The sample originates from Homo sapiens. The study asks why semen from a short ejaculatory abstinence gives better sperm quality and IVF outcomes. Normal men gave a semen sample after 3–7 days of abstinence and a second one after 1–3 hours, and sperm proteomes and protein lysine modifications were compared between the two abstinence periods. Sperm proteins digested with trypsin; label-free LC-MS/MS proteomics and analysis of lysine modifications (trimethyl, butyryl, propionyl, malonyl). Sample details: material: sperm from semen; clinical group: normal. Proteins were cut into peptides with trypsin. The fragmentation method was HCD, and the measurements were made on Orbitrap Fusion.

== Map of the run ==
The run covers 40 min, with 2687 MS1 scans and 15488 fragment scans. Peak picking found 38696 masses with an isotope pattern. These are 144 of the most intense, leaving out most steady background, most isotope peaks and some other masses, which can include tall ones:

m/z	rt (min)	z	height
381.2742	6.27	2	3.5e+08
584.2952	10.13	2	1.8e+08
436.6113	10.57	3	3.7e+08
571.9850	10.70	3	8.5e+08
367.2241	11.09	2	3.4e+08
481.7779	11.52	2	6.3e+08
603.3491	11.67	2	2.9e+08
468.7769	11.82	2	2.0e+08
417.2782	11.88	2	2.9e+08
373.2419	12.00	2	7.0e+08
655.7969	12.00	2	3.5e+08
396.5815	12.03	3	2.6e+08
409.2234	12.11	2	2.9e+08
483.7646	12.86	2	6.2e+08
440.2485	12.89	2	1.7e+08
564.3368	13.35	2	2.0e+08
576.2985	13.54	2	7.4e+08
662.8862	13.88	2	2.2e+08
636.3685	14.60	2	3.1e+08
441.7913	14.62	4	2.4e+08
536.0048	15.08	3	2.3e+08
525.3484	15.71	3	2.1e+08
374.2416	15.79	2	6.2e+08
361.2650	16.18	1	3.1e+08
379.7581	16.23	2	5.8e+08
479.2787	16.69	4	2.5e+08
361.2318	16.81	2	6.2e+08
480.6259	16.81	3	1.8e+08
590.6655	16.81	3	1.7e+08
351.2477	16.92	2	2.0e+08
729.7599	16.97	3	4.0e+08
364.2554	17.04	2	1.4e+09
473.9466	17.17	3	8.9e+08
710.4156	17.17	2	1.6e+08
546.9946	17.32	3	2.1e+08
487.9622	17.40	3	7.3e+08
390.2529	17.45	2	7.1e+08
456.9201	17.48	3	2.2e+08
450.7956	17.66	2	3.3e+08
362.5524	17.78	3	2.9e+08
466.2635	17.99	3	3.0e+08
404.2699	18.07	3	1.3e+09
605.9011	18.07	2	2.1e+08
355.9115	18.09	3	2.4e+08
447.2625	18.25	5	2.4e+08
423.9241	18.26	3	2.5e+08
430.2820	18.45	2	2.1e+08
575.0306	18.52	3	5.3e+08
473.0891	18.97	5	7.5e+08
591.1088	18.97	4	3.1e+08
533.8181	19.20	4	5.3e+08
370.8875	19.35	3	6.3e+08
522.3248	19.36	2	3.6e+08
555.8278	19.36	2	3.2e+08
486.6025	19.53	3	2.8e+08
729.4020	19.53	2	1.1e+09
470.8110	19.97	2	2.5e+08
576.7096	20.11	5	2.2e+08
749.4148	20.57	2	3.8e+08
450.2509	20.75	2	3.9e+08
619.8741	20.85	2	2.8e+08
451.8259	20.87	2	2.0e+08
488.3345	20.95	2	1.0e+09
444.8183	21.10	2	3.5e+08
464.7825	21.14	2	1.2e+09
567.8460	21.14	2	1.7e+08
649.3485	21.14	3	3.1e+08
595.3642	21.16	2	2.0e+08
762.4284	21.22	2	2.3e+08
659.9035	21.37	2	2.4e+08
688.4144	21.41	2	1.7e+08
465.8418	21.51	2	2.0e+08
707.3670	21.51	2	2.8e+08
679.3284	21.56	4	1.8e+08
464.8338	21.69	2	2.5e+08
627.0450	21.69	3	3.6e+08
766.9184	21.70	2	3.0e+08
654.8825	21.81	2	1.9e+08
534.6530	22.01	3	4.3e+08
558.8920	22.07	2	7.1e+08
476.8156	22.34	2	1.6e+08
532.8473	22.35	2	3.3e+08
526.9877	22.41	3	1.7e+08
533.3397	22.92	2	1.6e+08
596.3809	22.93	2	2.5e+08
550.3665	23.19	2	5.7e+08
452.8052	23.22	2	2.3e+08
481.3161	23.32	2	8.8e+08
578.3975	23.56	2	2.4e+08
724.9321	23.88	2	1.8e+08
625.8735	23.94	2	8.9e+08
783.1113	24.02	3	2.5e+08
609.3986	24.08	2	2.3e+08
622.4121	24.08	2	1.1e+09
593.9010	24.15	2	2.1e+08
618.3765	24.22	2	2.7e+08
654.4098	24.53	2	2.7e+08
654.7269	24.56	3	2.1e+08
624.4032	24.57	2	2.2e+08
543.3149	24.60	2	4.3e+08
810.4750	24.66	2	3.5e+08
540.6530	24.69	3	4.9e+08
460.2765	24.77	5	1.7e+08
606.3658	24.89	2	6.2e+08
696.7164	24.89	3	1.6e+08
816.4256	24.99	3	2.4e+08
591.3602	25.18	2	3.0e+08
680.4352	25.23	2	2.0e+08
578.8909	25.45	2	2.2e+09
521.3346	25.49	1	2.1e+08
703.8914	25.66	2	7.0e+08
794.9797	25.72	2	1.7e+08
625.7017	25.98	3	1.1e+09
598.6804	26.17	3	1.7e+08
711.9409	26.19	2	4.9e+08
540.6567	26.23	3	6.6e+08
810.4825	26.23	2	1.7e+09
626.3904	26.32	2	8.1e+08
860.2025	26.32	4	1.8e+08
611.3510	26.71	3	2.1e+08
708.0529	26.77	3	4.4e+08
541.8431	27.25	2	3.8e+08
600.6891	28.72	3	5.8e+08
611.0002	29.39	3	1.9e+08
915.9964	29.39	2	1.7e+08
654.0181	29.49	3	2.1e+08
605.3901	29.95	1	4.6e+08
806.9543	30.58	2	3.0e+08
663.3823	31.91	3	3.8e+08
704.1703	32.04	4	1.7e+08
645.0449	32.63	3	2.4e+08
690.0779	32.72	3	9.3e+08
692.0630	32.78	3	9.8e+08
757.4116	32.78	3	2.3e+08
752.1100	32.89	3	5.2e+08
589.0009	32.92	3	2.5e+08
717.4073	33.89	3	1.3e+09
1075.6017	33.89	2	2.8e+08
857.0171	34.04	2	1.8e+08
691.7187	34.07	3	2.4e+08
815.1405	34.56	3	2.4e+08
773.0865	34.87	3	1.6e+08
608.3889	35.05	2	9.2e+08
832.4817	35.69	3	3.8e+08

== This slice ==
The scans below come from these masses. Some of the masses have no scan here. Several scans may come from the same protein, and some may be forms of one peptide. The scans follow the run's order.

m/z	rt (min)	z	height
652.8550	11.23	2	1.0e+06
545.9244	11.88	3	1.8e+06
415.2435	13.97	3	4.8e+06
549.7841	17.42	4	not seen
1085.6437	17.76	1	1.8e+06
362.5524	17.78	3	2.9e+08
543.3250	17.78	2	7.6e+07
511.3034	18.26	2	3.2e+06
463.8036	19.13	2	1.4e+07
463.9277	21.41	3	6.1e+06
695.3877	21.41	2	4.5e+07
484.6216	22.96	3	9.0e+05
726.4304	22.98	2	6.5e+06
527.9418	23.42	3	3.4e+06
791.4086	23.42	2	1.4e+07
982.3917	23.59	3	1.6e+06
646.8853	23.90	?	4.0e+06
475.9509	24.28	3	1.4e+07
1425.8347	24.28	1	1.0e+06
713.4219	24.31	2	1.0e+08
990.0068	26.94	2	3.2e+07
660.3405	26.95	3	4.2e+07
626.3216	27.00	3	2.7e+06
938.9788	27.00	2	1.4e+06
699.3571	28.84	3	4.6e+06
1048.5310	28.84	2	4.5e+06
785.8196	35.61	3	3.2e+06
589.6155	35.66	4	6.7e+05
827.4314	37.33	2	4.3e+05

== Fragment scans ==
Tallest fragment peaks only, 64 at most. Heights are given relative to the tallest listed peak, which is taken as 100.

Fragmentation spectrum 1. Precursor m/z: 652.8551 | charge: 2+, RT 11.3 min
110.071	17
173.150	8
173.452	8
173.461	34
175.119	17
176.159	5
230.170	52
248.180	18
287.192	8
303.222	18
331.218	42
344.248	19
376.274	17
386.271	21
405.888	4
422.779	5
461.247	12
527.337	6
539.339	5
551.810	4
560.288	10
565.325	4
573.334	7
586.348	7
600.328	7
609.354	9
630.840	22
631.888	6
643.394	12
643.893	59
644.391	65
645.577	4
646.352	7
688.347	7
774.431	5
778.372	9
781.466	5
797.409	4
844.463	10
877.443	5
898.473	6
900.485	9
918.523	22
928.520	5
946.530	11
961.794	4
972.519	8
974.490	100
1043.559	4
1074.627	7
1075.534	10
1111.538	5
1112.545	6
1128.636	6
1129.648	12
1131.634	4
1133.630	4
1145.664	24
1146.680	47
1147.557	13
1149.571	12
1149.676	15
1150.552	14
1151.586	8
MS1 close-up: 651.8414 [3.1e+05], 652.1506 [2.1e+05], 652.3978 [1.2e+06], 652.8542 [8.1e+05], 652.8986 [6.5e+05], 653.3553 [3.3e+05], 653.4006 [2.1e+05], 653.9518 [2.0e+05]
Hits:
- [TMT6plex]-TPVSTEQASR	almost certain
Source protein: Interleukin-1 receptor type 1 (IL1R1, P14778)
Assigned peaks: y(1)+ at 175.119; whole tag at 230.170; a(1)+ at 303.222; b(1)+ at 331.218; y(4)+ at 461.247; b(3)+ at 527.337; y(7)+ at 778.372; b(6)+ at 844.463; y(8)+ at 877.443; b(7)+ at 972.519; y(9)+ at 974.490; b(8)+ at 1043.559

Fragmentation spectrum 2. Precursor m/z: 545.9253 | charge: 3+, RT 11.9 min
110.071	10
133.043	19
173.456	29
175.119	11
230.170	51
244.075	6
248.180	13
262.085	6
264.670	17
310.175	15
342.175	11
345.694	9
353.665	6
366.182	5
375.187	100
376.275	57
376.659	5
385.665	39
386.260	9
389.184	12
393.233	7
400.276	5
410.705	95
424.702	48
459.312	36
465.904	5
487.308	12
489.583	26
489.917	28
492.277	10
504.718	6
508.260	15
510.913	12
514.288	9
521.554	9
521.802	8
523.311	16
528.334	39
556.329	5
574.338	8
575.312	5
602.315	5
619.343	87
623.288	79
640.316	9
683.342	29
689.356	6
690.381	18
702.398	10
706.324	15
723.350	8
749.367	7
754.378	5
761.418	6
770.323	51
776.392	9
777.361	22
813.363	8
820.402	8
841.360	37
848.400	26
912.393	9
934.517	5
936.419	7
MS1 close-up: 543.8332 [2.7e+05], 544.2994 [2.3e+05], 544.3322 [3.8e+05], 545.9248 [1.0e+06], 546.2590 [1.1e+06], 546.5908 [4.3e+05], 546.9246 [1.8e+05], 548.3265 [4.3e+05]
Hits: unidentified

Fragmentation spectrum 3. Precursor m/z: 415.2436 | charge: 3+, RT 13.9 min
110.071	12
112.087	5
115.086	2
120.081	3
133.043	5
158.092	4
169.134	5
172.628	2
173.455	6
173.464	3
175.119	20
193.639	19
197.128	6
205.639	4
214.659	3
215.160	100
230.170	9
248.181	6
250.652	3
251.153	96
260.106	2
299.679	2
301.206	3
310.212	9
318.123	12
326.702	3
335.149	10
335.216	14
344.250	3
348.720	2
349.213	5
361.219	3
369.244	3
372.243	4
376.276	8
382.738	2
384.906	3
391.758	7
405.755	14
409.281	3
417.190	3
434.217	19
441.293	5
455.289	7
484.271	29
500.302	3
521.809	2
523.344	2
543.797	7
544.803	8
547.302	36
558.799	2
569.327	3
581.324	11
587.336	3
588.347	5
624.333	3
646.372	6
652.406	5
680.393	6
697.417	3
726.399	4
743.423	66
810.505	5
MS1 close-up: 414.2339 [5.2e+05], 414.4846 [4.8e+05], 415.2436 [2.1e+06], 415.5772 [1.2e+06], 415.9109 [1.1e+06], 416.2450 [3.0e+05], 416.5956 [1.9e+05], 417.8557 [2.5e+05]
Hits:
- [TMT6plex]-RDPVLVC[Carbamidomethyl]R	almost certain
Source protein: Protein-glutamine gamma-glutamyltransferase 4 (TGM4, P49221)
Assigned peaks: immonium R-NH3 at 112.087; immonium C(cam) at 133.043; y(1)-NH3+ at 158.092; internal PV-CO at 169.134; y(1)+ at 175.119; b(1)++ at 193.639; internal PV at 197.128; whole tag at 230.170; b(2)++ at 251.153; internal VC[Carbamidomethyl] at 260.106; b(3)++ at 299.679; internal PVL at 310.212; y(2)-NH3+ at 318.123; y(2)+ at 335.149; b(4)++ at 349.213; b(5)++ at 405.755; internal PVLV at 409.281; y(3)-NH3+ at 417.190; y(3)+ at 434.217; b(6)++ at 455.289; b(2)-NH3+ at 484.271; y(4)+ at 547.302; b(3)-NH3+ at 581.324; y(5)+ at 646.372; b(4)-NH3+ at 680.393; b(4)+ at 697.417; y(6)-NH3+ at 726.399; y(6)+ at 743.423; b(5)+ at 810.505

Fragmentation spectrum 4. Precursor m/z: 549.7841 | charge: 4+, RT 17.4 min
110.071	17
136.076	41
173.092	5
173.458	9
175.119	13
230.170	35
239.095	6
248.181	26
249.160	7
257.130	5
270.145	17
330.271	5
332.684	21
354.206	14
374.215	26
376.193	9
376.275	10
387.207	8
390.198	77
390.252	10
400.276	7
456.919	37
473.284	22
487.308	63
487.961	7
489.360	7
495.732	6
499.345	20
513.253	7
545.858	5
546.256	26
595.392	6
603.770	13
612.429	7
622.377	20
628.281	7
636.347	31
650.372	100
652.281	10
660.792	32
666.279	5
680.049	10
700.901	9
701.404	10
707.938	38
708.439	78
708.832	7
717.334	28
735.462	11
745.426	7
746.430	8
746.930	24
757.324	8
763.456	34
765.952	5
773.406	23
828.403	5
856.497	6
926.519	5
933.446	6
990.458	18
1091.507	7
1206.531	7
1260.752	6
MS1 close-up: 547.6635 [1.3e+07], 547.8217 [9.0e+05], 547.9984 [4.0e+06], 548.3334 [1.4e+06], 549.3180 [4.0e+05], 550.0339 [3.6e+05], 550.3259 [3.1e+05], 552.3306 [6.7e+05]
Hits:
- K[TMT6plex]EYILNDTGC[Carbamidomethyl]HYVGAAR	almost certain
Source protein: Protein-glutamine gamma-glutamyltransferase 4 (TGM4, P49221)
Assigned peaks: immonium H at 110.071; immonium Y at 136.076; y(1)+ at 175.119; whole tag at 230.170; a(1)+ at 330.271; y(4)+ at 374.215; y(7)++ at 387.207; y(5)+ at 473.284; b(2)+ at 487.308; y(9)++ at 495.732; y(10)++ at 546.256; y(11)++ at 603.770; a(3)+ at 622.377; y(6)+ at 636.347; b(3)+ at 650.372; y(12)-NH3++ at 652.281; y(12)++ at 660.792; y(13)++ at 717.334; a(4)+ at 735.462; b(4)-NH3+ at 746.430; b(4)+ at 763.456; y(7)+ at 773.406; y(8)+ at 933.446; y(9)+ at 990.458; y(10)+ at 1091.507; y(11)+ at 1206.531

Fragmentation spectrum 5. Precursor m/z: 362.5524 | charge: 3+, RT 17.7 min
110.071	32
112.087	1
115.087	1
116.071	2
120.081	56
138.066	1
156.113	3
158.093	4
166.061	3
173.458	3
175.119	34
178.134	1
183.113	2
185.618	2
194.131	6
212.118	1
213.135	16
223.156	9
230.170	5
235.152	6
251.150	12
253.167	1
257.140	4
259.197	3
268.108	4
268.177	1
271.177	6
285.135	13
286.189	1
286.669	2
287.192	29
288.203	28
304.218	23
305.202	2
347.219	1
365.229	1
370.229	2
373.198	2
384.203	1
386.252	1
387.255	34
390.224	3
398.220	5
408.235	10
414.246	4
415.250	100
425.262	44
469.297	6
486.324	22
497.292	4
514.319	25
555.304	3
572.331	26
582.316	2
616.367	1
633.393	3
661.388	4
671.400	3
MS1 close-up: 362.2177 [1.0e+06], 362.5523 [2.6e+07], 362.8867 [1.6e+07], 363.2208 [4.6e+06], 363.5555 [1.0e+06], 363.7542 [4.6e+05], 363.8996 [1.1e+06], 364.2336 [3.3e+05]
Hits:
- [TMT6plex]-GQVFHLR	almost certain
Source protein: Protein-glutamine gamma-glutamyltransferase 4 (TGM4, P49221)
Assigned peaks: immonium H at 110.071; immonium R-NH3 at 112.087; immonium F at 120.081; y(1)-NH3+ at 158.093; y(1)+ at 175.119; y(3)++ at 213.135; internal HL-CO at 223.156; whole tag at 230.170; internal HL at 251.150; internal FH-CO at 257.140; a(1)+ at 259.197; y(2)-NH3+ at 271.177; internal FH at 285.135; y(4)++ at 286.669; b(1)+ at 287.192; y(2)+ at 288.203; internal VFH at 384.203; a(2)+ at 387.255; b(2)-NH3+ at 398.220; y(3)-NH3+ at 408.235; b(2)+ at 415.250; y(3)+ at 425.262; a(3)+ at 486.324; b(3)-NH3+ at 497.292; b(3)+ at 514.319; y(4)-NH3+ at 555.304; y(4)+ at 572.331; a(4)+ at 633.393; b(4)+ at 661.388; y(5)+ at 671.400

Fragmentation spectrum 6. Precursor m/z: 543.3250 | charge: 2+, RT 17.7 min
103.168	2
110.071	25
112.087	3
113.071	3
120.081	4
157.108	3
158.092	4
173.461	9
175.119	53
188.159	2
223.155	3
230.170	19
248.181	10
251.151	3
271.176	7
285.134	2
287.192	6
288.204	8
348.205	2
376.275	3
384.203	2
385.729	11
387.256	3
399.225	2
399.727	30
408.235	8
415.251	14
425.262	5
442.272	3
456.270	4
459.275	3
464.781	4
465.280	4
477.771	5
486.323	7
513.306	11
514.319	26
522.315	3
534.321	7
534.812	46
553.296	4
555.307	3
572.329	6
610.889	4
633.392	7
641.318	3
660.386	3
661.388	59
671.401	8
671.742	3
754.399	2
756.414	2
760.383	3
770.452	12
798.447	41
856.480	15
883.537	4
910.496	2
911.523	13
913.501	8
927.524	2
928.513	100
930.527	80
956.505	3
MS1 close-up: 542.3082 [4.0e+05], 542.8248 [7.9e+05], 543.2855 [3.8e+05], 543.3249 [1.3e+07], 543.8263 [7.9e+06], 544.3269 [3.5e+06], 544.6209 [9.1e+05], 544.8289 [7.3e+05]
Same neutral mass as scan 5, at another charge and at about the same time. Recurring here: that scan's b(2)+, b(3)+, b(4)+, y(1)+, y(2)+, y(3)+, y(4)+ and y(5)+.
Hits:
- [TMT6plex]-GQVFHLR	almost certain
Source protein: Protein-glutamine gamma-glutamyltransferase 4 (TGM4, P49221)
Assigned peaks: immonium H at 110.071; immonium R-NH3 at 112.087; immonium F at 120.081; y(1)-H2O+ at 157.108; y(1)-NH3+ at 158.092; y(1)+ at 175.119; internal HL-CO at 223.155; whole tag at 230.170; internal HL at 251.151; y(2)-NH3+ at 271.176; internal FH at 285.134; b(1)+ at 287.192; y(2)+ at 288.204; internal VFH at 384.203; a(2)+ at 387.256; b(5)++ at 399.727; y(3)-NH3+ at 408.235; b(2)+ at 415.251; y(3)+ at 425.262; b(6)++ at 456.270; a(3)+ at 486.323; b(3)+ at 514.319; precursor-H2O++ at 534.321; precursor-NH3++ at 534.812; y(4)-NH3+ at 555.307; y(4)+ at 572.329; a(4)+ at 633.392; b(4)+ at 661.388; y(5)+ at 671.401; a(5)+ at 770.452; b(5)+ at 798.447; a(6)+ at 883.537; b(6)+ at 911.523

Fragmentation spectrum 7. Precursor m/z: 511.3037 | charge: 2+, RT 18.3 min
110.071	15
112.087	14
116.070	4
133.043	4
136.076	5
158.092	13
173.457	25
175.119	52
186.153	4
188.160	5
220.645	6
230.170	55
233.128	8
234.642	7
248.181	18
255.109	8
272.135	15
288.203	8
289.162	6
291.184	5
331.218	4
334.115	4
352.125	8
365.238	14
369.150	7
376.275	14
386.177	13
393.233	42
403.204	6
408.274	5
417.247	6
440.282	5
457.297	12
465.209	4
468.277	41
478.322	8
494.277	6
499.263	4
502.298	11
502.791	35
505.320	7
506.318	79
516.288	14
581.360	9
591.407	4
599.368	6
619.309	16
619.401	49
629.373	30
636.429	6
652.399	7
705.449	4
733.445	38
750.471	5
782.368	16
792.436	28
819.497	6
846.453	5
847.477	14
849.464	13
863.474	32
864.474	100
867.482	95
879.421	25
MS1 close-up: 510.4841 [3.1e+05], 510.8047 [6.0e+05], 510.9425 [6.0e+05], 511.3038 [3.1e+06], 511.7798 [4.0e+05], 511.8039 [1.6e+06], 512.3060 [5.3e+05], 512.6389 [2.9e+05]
Hits:
- [TMT6plex]-YLLGGNR	about even
- [TMT6plex]-LYLGGNR	less likely
These differ by one swap of neighbours.
Assigned peaks, taking the likeliest candidate: immonium R-NH3 at 112.087; immonium Y at 136.076; y(1)-NH3+ at 158.092; y(1)+ at 175.119; whole tag at 230.170; y(2)-NH3+ at 272.135; y(2)+ at 289.162; a(1)+ at 365.238; y(4)-NH3+ at 386.177; b(1)+ at 393.233; y(4)+ at 403.204; a(2)+ at 478.322; y(5)-NH3+ at 499.263; precursor-H2O++ at 502.298; precursor-NH3++ at 502.791; b(2)+ at 506.318; y(5)+ at 516.288; a(3)+ at 591.407; b(3)+ at 619.401; y(6)+ at 629.373; a(5)+ at 705.449; b(5)+ at 733.445
Likely co-fragmented peptide: [TMT6plex]-THLAPYSDELR (3+, m/z 510.94): y(2)+ at 288.203; y(3)+ at 417.247; b(2)+ at 468.277; b(3)+ at 581.360; y(5)+ at 619.309; b(4)+ at 652.399; y(6)+ at 782.368; y(7)+ at 879.421

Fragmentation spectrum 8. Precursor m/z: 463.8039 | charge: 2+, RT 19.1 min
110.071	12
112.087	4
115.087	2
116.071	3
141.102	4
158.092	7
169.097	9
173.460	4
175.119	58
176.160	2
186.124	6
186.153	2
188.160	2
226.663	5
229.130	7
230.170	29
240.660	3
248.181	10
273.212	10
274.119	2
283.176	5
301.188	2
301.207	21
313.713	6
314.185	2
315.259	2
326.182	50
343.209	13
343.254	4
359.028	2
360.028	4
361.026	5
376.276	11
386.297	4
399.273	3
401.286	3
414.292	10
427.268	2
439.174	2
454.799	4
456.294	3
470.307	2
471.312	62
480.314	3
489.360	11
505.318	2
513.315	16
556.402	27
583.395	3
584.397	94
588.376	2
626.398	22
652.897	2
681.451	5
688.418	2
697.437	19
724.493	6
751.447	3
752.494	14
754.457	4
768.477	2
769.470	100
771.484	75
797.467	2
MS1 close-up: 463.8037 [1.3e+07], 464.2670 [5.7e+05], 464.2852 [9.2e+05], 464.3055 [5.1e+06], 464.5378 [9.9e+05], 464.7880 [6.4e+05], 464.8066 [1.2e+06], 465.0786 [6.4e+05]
Hits:
- [TMT6plex]-ALGIPAR	almost certain
Source protein: Protein-glutamine gamma-glutamyltransferase 4 (TGM4, P49221)
Assigned peaks: immonium R-NH3 at 112.087; internal PA-CO at 141.102; y(1)-NH3+ at 158.092; internal PA at 169.097; y(1)+ at 175.119; y(2)-NH3+ at 229.130; whole tag at 230.170; a(1)+ at 273.212; b(1)+ at 301.207; y(3)-NH3+ at 326.182; y(3)+ at 343.209; a(2)+ at 386.297; b(2)+ at 414.292; precursor-H2O++ at 454.799; y(4)+ at 456.294; b(3)+ at 471.312; y(5)+ at 513.315; a(4)+ at 556.402; b(4)+ at 584.397; y(6)+ at 626.398; b(5)+ at 681.451; a(6)+ at 724.493; b(6)+ at 752.494

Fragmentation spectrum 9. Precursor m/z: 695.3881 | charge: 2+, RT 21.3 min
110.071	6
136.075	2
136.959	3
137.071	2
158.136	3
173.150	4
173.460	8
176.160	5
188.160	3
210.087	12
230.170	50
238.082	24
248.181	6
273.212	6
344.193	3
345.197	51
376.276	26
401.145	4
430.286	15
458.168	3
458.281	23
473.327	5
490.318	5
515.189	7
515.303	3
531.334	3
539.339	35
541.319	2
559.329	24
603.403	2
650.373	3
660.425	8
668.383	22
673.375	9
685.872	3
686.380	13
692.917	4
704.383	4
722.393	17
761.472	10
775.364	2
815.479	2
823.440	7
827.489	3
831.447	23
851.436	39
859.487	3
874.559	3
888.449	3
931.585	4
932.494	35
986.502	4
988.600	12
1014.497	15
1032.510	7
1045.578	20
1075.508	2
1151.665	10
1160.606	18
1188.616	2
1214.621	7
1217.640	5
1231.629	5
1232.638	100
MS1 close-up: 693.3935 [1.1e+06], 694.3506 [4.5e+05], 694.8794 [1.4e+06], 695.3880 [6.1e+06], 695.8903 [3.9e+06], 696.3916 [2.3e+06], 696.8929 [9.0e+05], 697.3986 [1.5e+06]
Hits:
- [TMT6plex]-DITYEYK[TMT6plex]	almost certain
Source protein: Protein-glutamine gamma-glutamyltransferase 4 (TGM4, P49221)
Assigned peaks: immonium Y at 136.075; whole tag at 230.170; b(1)+ at 345.197; y(1)+ at 376.276; a(2)+ at 430.286; b(2)+ at 458.281; a(3)+ at 531.334; y(2)+ at 539.339; b(3)-H2O+ at 541.319; b(3)+ at 559.329; y(3)-H2O+ at 650.373; y(3)+ at 668.383; precursor-H2O++ at 686.380; b(4)-H2O+ at 704.383; b(4)+ at 722.393; a(5)+ at 823.440; y(4)+ at 831.447; b(5)+ at 851.436; y(5)+ at 932.494; a(6)+ at 986.502; b(6)+ at 1014.497; y(6)+ at 1045.578

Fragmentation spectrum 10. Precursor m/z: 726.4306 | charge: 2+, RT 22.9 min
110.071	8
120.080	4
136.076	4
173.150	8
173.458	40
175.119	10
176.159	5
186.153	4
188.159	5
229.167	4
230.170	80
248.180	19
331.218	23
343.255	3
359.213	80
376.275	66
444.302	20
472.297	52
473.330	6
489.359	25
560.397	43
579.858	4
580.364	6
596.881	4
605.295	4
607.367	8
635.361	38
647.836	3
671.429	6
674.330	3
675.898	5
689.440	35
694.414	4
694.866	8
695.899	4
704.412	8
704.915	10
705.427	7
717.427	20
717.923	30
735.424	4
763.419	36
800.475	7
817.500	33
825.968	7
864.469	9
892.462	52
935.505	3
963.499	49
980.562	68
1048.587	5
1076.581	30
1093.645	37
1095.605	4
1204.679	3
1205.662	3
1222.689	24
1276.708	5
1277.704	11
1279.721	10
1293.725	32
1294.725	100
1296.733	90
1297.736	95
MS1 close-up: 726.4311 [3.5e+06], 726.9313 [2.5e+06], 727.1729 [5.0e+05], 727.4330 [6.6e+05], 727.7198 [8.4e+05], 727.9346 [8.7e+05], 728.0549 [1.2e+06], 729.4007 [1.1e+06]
Hits:
- [TMT6plex]-EIYQEALK[TMT6plex]	almost certain
Source protein: Tetratricopeptide repeat protein 19, mitochondrial (TTC19, Q6DKK2)
Assigned peaks: immonium Y at 136.076; whole tag at 230.170; a(1)+ at 331.218; b(1)+ at 359.213; y(1)+ at 376.275; a(2)+ at 444.302; b(2)+ at 472.297; y(2)+ at 489.359; y(3)+ at 560.397; a(3)+ at 607.367; b(3)+ at 635.361; y(4)-H2O+ at 671.429; y(4)+ at 689.440; precursor-H2O++ at 717.427; precursor-NH3++ at 717.923; a(4)+ at 735.424; b(4)+ at 763.419; y(5)-NH3+ at 800.475; y(5)+ at 817.500; a(5)+ at 864.469; b(5)+ at 892.462; a(6)+ at 935.505; b(6)+ at 963.499; y(6)+ at 980.562; a(7)+ at 1048.587; b(7)+ at 1076.581; y(7)+ at 1093.645

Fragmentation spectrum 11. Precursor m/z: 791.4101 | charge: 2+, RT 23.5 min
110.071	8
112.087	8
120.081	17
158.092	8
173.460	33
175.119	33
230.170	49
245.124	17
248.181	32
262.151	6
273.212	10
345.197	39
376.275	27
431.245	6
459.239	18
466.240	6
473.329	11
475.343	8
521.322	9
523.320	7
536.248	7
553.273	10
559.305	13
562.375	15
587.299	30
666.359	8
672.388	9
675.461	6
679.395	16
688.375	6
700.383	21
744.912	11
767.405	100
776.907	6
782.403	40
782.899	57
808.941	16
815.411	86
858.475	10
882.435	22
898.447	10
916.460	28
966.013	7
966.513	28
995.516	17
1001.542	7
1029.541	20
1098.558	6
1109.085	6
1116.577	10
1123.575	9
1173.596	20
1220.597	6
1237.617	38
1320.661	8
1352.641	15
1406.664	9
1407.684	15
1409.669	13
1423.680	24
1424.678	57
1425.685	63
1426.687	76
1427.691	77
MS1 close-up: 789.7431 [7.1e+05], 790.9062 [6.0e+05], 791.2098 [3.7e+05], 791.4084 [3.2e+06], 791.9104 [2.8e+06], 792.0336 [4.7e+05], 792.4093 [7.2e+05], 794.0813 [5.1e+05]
Hits:
- [TMT6plex]-DNQIDTLSGFSR	almost certain
Source protein: Leucine-rich repeat-containing protein 23 (LRRC23, Q53EV4)
Assigned peaks: immonium R-NH3 at 112.087; immonium F at 120.081; y(1)-NH3+ at 158.092; y(1)+ at 175.119; whole tag at 230.170; y(2)-NH3+ at 245.124; y(2)+ at 262.151; b(1)+ at 345.197; a(2)+ at 431.245; b(2)+ at 459.239; y(4)+ at 466.240; y(5)-NH3+ at 536.248; y(5)+ at 553.273; a(3)+ at 559.305; b(3)+ at 587.299; y(6)+ at 666.359; a(4)+ at 672.388; b(4)+ at 700.383; y(7)+ at 767.405; precursor-H2O++ at 782.403; precursor-NH3++ at 782.899; b(5)+ at 815.411; y(8)+ at 882.435; b(6)-H2O+ at 898.447; b(6)+ at 916.460; y(9)+ at 995.516; a(7)+ at 1001.542; b(7)+ at 1029.541; b(8)-H2O+ at 1098.558; b(8)+ at 1116.577; y(10)+ at 1123.575; b(9)+ at 1173.596; y(11)-NH3+ at 1220.597; y(11)+ at 1237.617; b(10)+ at 1320.661; b(11)+ at 1407.684

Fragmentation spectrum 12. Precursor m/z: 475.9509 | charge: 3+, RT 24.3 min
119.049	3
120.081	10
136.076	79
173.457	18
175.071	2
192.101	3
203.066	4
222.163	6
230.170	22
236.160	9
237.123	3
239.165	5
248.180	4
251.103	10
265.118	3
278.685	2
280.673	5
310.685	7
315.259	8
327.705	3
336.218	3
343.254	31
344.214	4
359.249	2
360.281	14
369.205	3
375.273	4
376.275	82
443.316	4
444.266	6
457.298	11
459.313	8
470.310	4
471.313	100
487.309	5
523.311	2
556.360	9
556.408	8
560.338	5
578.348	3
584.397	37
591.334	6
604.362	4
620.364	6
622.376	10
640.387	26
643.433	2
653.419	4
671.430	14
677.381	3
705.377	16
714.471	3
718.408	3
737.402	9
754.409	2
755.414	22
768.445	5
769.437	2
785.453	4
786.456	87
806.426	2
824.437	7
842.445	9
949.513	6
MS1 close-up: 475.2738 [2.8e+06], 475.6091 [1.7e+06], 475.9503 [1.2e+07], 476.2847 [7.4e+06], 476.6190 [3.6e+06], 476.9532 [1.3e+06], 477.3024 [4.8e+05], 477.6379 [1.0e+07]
Hits:
- [TMT6plex]-IQLSDYTK[TMT6plex]	almost certain
Source protein: Dipeptidyl peptidase 4 (DPP4, P27487)
Assigned peaks: immonium Y at 136.076; internal SD-CO at 175.071; internal SD at 203.066; whole tag at 230.170; internal YT-CO at 237.123; y(2)++ at 239.165; internal YT at 265.118; a(1)+ at 315.259; b(1)+ at 343.254; y(1)-NH3+ at 359.249; y(4)-H2O++ at 369.205; y(1)+ at 376.275; a(2)+ at 443.316; y(2)-H2O+ at 459.313; b(2)+ at 471.313; b(3)+ at 584.397; y(3)-H2O+ at 622.376; y(3)+ at 640.387; a(4)+ at 643.433; b(4)-H2O+ at 653.419; b(4)+ at 671.430; y(4)-H2O+ at 737.402; y(4)+ at 755.414; b(5)-H2O+ at 768.445; b(5)+ at 786.456; y(5)-H2O+ at 824.437; y(5)+ at 842.445; b(6)+ at 949.513

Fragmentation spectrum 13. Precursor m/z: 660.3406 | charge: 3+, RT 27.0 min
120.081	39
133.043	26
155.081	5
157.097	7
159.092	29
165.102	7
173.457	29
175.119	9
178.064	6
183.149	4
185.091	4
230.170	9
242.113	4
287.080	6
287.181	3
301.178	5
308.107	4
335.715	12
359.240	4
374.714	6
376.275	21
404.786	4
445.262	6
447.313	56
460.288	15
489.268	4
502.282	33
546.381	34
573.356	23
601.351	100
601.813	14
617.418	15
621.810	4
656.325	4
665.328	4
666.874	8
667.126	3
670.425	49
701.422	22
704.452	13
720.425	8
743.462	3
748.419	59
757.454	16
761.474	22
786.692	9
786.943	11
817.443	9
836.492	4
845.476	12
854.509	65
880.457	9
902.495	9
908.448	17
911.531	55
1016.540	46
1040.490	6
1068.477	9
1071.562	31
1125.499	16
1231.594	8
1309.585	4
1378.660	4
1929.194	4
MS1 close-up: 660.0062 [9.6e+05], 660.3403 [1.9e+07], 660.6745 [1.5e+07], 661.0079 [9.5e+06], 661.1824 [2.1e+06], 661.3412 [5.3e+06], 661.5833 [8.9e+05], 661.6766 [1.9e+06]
Hits:
- [TMT6plex]-SQGVFC[Carbamidomethyl]C[Carbamidomethyl]GPSPLTAIR	almost certain
Source protein: Protein-glutamine gamma-glutamyltransferase 4 (TGM4, P49221)
Assigned peaks: immonium F at 120.081; immonium C(cam) at 133.043; internal GP at 155.081; internal GV at 157.097; y(1)+ at 175.119; internal PS at 185.091; whole tag at 230.170; internal GPS at 242.113; internal FC[Carbamidomethyl] at 308.107; y(6)++ at 335.715; y(3)+ at 359.240; b(2)+ at 445.262; y(4)+ at 460.288; b(3)+ at 502.282; a(4)+ at 573.356; b(4)+ at 601.351; y(6)+ at 670.425; a(5)+ at 720.425; b(5)+ at 748.419; y(7)+ at 757.454; y(8)-H2O+ at 836.492; y(8)+ at 854.509; a(6)+ at 880.457; b(6)+ at 908.448; y(9)+ at 911.531; a(7)+ at 1040.490; b(7)+ at 1068.477; y(10)+ at 1071.562; b(8)+ at 1125.499; y(11)+ at 1231.594; b(10)+ at 1309.585; y(12)+ at 1378.660

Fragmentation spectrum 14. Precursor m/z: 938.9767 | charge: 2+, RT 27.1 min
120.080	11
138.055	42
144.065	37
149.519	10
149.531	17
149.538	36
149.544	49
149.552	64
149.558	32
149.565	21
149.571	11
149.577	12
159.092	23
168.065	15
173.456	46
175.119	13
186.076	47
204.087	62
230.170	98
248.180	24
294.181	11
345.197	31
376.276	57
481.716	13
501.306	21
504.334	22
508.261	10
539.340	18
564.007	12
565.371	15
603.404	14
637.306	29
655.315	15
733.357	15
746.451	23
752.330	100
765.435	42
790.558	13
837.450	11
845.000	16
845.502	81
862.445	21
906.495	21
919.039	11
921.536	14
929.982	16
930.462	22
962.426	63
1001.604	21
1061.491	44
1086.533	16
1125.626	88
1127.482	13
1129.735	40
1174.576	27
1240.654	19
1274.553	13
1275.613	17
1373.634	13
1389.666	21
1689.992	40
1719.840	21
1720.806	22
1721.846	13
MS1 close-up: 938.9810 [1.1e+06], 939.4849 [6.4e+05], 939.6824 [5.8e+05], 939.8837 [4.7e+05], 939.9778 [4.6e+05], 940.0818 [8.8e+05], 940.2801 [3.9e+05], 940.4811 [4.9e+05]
Hits:
- [TMT6plex]-DYEN[Deamidated]GFGNFVQK[TMT6plex]	almost certain
Source protein: Fibrinogen-like protein 1 (FGL1, Q08830)
Assigned peaks: immonium F at 120.080; whole tag at 230.170; b(1)+ at 345.197; y(1)+ at 376.276; y(2)+ at 504.334; b(2)+ at 508.261; y(3)+ at 603.404; b(3)+ at 637.306; b(4)+ at 752.330; y(6)+ at 921.536; precursor-NH3++ at 930.462; y(8)+ at 1125.626; b(8)+ at 1127.482; y(9)+ at 1240.654; b(9)+ at 1274.553

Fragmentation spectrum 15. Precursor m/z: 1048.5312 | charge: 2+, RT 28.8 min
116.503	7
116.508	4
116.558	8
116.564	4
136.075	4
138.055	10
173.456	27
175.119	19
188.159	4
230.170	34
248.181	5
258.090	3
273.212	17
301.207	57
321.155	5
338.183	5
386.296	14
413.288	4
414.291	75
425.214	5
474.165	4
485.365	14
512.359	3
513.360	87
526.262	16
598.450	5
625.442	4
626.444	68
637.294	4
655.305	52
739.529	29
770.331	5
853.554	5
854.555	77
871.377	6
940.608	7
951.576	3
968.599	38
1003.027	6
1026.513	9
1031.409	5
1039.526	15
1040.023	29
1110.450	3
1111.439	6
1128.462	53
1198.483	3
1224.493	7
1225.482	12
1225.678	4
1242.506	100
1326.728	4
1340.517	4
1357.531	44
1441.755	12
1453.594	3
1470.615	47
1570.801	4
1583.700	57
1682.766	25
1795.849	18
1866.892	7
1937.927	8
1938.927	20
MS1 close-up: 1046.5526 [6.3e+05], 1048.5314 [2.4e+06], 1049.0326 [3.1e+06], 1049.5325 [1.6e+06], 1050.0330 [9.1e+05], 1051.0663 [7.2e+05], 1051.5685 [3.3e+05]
Hits:
- [TMT6plex]-ALVLLDNPC[Carbamidomethyl]TDETSYR	almost certain
Source protein: Leucine-rich repeat-containing protein 23 (LRRC23, Q53EV4)
Assigned peaks: immonium Y at 136.075; y(1)+ at 175.119; whole tag at 230.170; internal PC[Carbamidomethyl] at 258.090; a(1)+ at 273.212; b(1)+ at 301.207; y(2)-NH3+ at 321.155; y(2)+ at 338.183; a(2)+ at 386.296; b(2)+ at 414.291; y(3)+ at 425.214; internal PC[Carbamidomethyl]TD at 474.165; a(3)+ at 485.365; b(3)+ at 513.360; y(4)+ at 526.262; a(4)+ at 598.450; b(4)+ at 626.444; y(5)-H2O+ at 637.294; y(5)+ at 655.305; b(5)+ at 739.529; y(6)+ at 770.331; b(6)+ at 854.555; y(7)+ at 871.377; a(7)+ at 940.608; b(7)-NH3+ at 951.576; b(7)+ at 968.599; y(8)+ at 1031.409; precursor-H2O++ at 1039.526; precursor-NH3++ at 1040.023; y(9)-H2O+ at 1110.450; y(9)-NH3+ at 1111.439; y(9)+ at 1128.462; y(10)-H2O+ at 1224.493; y(10)-NH3+ at 1225.482; b(9)+ at 1225.678; y(10)+ at 1242.506; b(10)+ at 1326.728; y(11)-NH3+ at 1340.517; y(11)+ at 1357.531; b(11)+ at 1441.755; y(12)-NH3+ at 1453.594; y(12)+ at 1470.615; b(12)+ at 1570.801; y(13)+ at 1583.700; y(14)+ at 1682.766; y(15)+ at 1795.849

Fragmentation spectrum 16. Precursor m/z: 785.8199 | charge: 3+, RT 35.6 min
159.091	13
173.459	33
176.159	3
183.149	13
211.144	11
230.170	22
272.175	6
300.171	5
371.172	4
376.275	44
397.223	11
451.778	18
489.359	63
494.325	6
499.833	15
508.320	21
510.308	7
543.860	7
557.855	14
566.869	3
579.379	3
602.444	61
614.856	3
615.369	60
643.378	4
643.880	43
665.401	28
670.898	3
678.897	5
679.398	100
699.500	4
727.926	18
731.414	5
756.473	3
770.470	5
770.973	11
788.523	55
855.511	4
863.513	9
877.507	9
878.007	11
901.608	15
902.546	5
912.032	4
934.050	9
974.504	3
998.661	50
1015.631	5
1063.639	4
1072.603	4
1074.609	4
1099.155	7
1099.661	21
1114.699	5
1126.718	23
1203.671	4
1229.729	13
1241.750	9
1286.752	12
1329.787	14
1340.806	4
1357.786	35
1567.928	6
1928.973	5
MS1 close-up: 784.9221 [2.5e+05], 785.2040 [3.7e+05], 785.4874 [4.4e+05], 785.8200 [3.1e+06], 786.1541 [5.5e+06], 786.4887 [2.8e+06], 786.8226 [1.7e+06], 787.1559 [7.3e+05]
Hits:
- [TMT6plex]-WK[TMT6plex]ELVDGAPLWLLK[TMT6plex]	almost certain
Source protein: F-box only protein 2 (FBXO2, Q9UK22)
Assigned peaks: immonium W at 159.091; internal PL-CO at 183.149; internal PL at 211.144; whole tag at 230.170; internal LW-CO at 272.175; internal LW at 300.171; y(1)+ at 376.275; internal PLW at 397.223; b(3)++ at 451.778; y(2)+ at 489.359; y(6)++ at 499.833; b(4)++ at 508.320; internal PLWL at 510.308; b(5)++ at 557.855; y(3)+ at 602.444; b(6)++ at 615.369; b(7)++ at 643.880; b(8)++ at 679.398; b(9)++ at 727.926; y(4)+ at 788.523; b(11)++ at 877.507; b(11)++ 13C at 878.007; y(5)+ at 901.608; b(3)+ at 902.546; b(12)++ at 934.050; y(6)+ at 998.661; b(4)+ at 1015.631; b(5)+ at 1114.699; y(8)+ at 1126.718; b(6)+ at 1229.729; y(9)+ at 1241.750; b(7)+ at 1286.752; a(8)+ at 1329.787; y(10)+ at 1340.806; b(8)+ at 1357.786; b(10)+ at 1567.928

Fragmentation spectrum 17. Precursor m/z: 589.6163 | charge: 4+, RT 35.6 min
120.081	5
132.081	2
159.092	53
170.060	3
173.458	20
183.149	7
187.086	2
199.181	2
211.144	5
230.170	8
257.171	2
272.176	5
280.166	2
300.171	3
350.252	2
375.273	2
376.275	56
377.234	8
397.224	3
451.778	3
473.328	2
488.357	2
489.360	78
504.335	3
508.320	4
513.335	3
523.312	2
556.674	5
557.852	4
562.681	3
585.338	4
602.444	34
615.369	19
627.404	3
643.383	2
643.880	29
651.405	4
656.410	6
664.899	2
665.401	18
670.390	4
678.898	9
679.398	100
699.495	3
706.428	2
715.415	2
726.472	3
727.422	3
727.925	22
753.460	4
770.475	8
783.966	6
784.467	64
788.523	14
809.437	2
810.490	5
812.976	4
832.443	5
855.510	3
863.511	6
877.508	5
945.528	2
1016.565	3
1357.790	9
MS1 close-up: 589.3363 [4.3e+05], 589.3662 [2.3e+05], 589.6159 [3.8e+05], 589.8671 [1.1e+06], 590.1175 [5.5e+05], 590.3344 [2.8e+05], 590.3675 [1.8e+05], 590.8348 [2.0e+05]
Same neutral mass as scan 16, in a different charge state and at about the same time. Recurring here: scan 16's b(8)+, b(8)++, b(9)++, b(11)++, y(1)+, y(2)+, y(3)+ and y(4)+.
Hits:
- [TMT6plex]-WK[TMT6plex]ELVDGAPLWLLK[TMT6plex]	almost certain
Source protein: F-box only protein 2 (FBXO2, Q9UK22)
Assigned peaks: immonium W at 159.092; internal PL-CO at 183.149; internal PL at 211.144; whole tag at 230.170; internal LW-CO at 272.176; internal LW at 300.171; y(1)+ at 376.275; internal PLW at 397.224; b(3)++ at 451.778; y(2)+ at 489.360; b(4)++ at 508.320; b(5)++ at 557.852; y(3)+ at 602.444; b(6)++ at 615.369; b(7)++ at 643.880; b(8)-H2O++ at 670.390; b(8)++ at 679.398; b(9)++ at 727.925; b(10)++ at 784.467; y(4)+ at 788.523; b(11)++ at 877.508; b(8)+ at 1357.790
Likely co-fragmented peptide: [TMT6plex]-C[Carbamidomethyl]IESLIAVFQK[TMT6plex] (3+, m/z 589.35): y(2)+ at 504.335; y(3)+ at 651.405; b(5)+ at 832.443; b(6)+ at 945.528; b(7)+ at 1016.565

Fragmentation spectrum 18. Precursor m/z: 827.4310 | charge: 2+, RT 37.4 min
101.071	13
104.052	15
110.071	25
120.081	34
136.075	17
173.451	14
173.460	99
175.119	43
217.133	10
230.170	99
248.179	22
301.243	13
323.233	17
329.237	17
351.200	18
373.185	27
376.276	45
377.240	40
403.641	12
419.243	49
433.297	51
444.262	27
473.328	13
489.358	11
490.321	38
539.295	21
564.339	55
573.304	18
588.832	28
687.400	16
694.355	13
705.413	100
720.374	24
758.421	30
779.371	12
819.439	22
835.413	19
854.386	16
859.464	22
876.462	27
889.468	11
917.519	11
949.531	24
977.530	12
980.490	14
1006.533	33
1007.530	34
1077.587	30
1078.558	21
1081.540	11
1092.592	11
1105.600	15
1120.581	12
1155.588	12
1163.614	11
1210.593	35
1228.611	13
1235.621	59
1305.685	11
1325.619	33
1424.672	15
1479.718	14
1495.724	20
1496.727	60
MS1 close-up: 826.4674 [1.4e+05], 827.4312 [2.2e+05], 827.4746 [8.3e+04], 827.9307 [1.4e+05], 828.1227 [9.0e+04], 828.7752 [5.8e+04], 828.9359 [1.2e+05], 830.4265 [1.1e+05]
Hits:
- [TMT6plex]-VDEFVGMLDMLR	almost certain
Source protein: Biogenesis of lysosome-related organelles complex 1 subunit 4 (BLOC1S4, Q9NUP1)
Assigned peaks: immonium M at 104.052; immonium F at 120.081; y(1)+ at 175.119; whole tag at 230.170; a(1)+ at 301.243; b(1)+ at 329.237; y(3)+ at 419.243; b(2)+ at 444.262; b(3)+ at 573.304; b(4)+ at 720.374; b(5)+ at 819.439; y(7)+ at 835.413; b(6)+ at 876.462; y(9)+ at 1081.540; a(8)+ at 1092.592; b(8)+ at 1120.581; y(10)+ at 1210.593; b(9)+ at 1235.621; y(11)+ at 1325.619; b(11)+ at 1479.718
Likely co-fragmented peptide: [TMT6plex]-FLSQPFQVAEVFTGHMGK[TMT6plex] (3+, m/z 827.78): y(1)+ at 376.276; y(2)+ at 433.297; b(2)+ at 490.321; y(3)+ at 564.339; b(4)+ at 705.413; y(6)+ at 859.464; b(6)+ at 949.531; y(7)+ at 1006.533; b(7)+ at 1077.587; y(8)+ at 1105.600

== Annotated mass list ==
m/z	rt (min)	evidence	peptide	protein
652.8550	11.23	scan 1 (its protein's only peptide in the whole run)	[TMT6plex]-TPVSTEQASR	IL1R1 (rests on one peptide)
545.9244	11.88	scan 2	unlabelled	-
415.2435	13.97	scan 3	[TMT6plex]-RDPVLVC[Carbamidomethyl]R	TGM4
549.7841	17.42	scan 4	K[TMT6plex]EYILNDTGC[Carbamidomethyl]HYVGAAR	TGM4
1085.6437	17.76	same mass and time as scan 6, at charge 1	[TMT6plex]-GQVFHLR	TGM4
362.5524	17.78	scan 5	[TMT6plex]-GQVFHLR	TGM4
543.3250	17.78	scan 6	[TMT6plex]-GQVFHLR	TGM4
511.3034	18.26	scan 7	[TMT6plex]-YLLGGNR (only a guess)	-
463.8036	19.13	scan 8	[TMT6plex]-ALGIPAR	TGM4
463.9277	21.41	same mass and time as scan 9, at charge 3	[TMT6plex]-DITYEYK[TMT6plex]	TGM4
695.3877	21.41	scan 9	[TMT6plex]-DITYEYK[TMT6plex]	TGM4
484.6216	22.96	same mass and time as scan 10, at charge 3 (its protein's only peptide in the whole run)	[TMT6plex]-EIYQEALK[TMT6plex]	TTC19 (rests on one peptide)
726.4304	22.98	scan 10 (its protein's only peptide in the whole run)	[TMT6plex]-EIYQEALK[TMT6plex]	TTC19 (rests on one peptide)
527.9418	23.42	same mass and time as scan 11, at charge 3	[TMT6plex]-DNQIDTLSGFSR	LRRC23
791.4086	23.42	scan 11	[TMT6plex]-DNQIDTLSGFSR	LRRC23
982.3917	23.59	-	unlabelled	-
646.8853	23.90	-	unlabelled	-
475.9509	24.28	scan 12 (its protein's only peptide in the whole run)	[TMT6plex]-IQLSDYTK[TMT6plex]	DPP4 (rests on one peptide)
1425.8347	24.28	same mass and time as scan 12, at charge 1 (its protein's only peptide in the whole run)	[TMT6plex]-IQLSDYTK[TMT6plex]	DPP4 (rests on one peptide)
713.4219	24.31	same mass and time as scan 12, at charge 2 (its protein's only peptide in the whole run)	[TMT6plex]-IQLSDYTK[TMT6plex]	DPP4 (rests on one peptide)
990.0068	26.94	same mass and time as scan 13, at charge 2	[TMT6plex]-SQGVFC[Carbamidomethyl]C[Carbamidomethyl]GPSPLTAIR	TGM4
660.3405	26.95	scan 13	[TMT6plex]-SQGVFC[Carbamidomethyl]C[Carbamidomethyl]GPSPLTAIR	TGM4
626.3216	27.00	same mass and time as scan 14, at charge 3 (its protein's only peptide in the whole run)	[TMT6plex]-DYEN[Deamidated]GFGNFVQK[TMT6plex]	FGL1 (rests on one peptide)
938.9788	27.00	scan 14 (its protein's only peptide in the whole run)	[TMT6plex]-DYEN[Deamidated]GFGNFVQK[TMT6plex]	FGL1 (rests on one peptide)
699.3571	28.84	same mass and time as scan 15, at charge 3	[TMT6plex]-ALVLLDNPC[Carbamidomethyl]TDETSYR	LRRC23
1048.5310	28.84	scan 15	[TMT6plex]-ALVLLDNPC[Carbamidomethyl]TDETSYR	LRRC23
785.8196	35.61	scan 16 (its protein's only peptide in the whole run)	[TMT6plex]-WK[TMT6plex]ELVDGAPLWLLK[TMT6plex]	FBXO2 (rests on one peptide)
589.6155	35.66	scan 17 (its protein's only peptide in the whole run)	[TMT6plex]-WK[TMT6plex]ELVDGAPLWLLK[TMT6plex]	FBXO2 (rests on one peptide)
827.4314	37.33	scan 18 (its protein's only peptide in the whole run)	[TMT6plex]-VDEFVGMLDMLR	BLOC1S4 (rests on one peptide)

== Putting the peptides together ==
- Scans 3, 4, 5, 6, 8, 9 and 13: 6 peptides of Protein-glutamine gamma-glutamyltransferase 4 (TGM4, P49221). These scans cover residues 39-45, 156-172, 207-214, 281-287, 357-372 and 433-439 of its 684 residues.
- Scans 11 and 15: 2 peptides of Leucine-rich repeat-containing protein 23 (LRRC23, Q53EV4). These scans cover residues 231-242 and 274-289 of its 343 residues.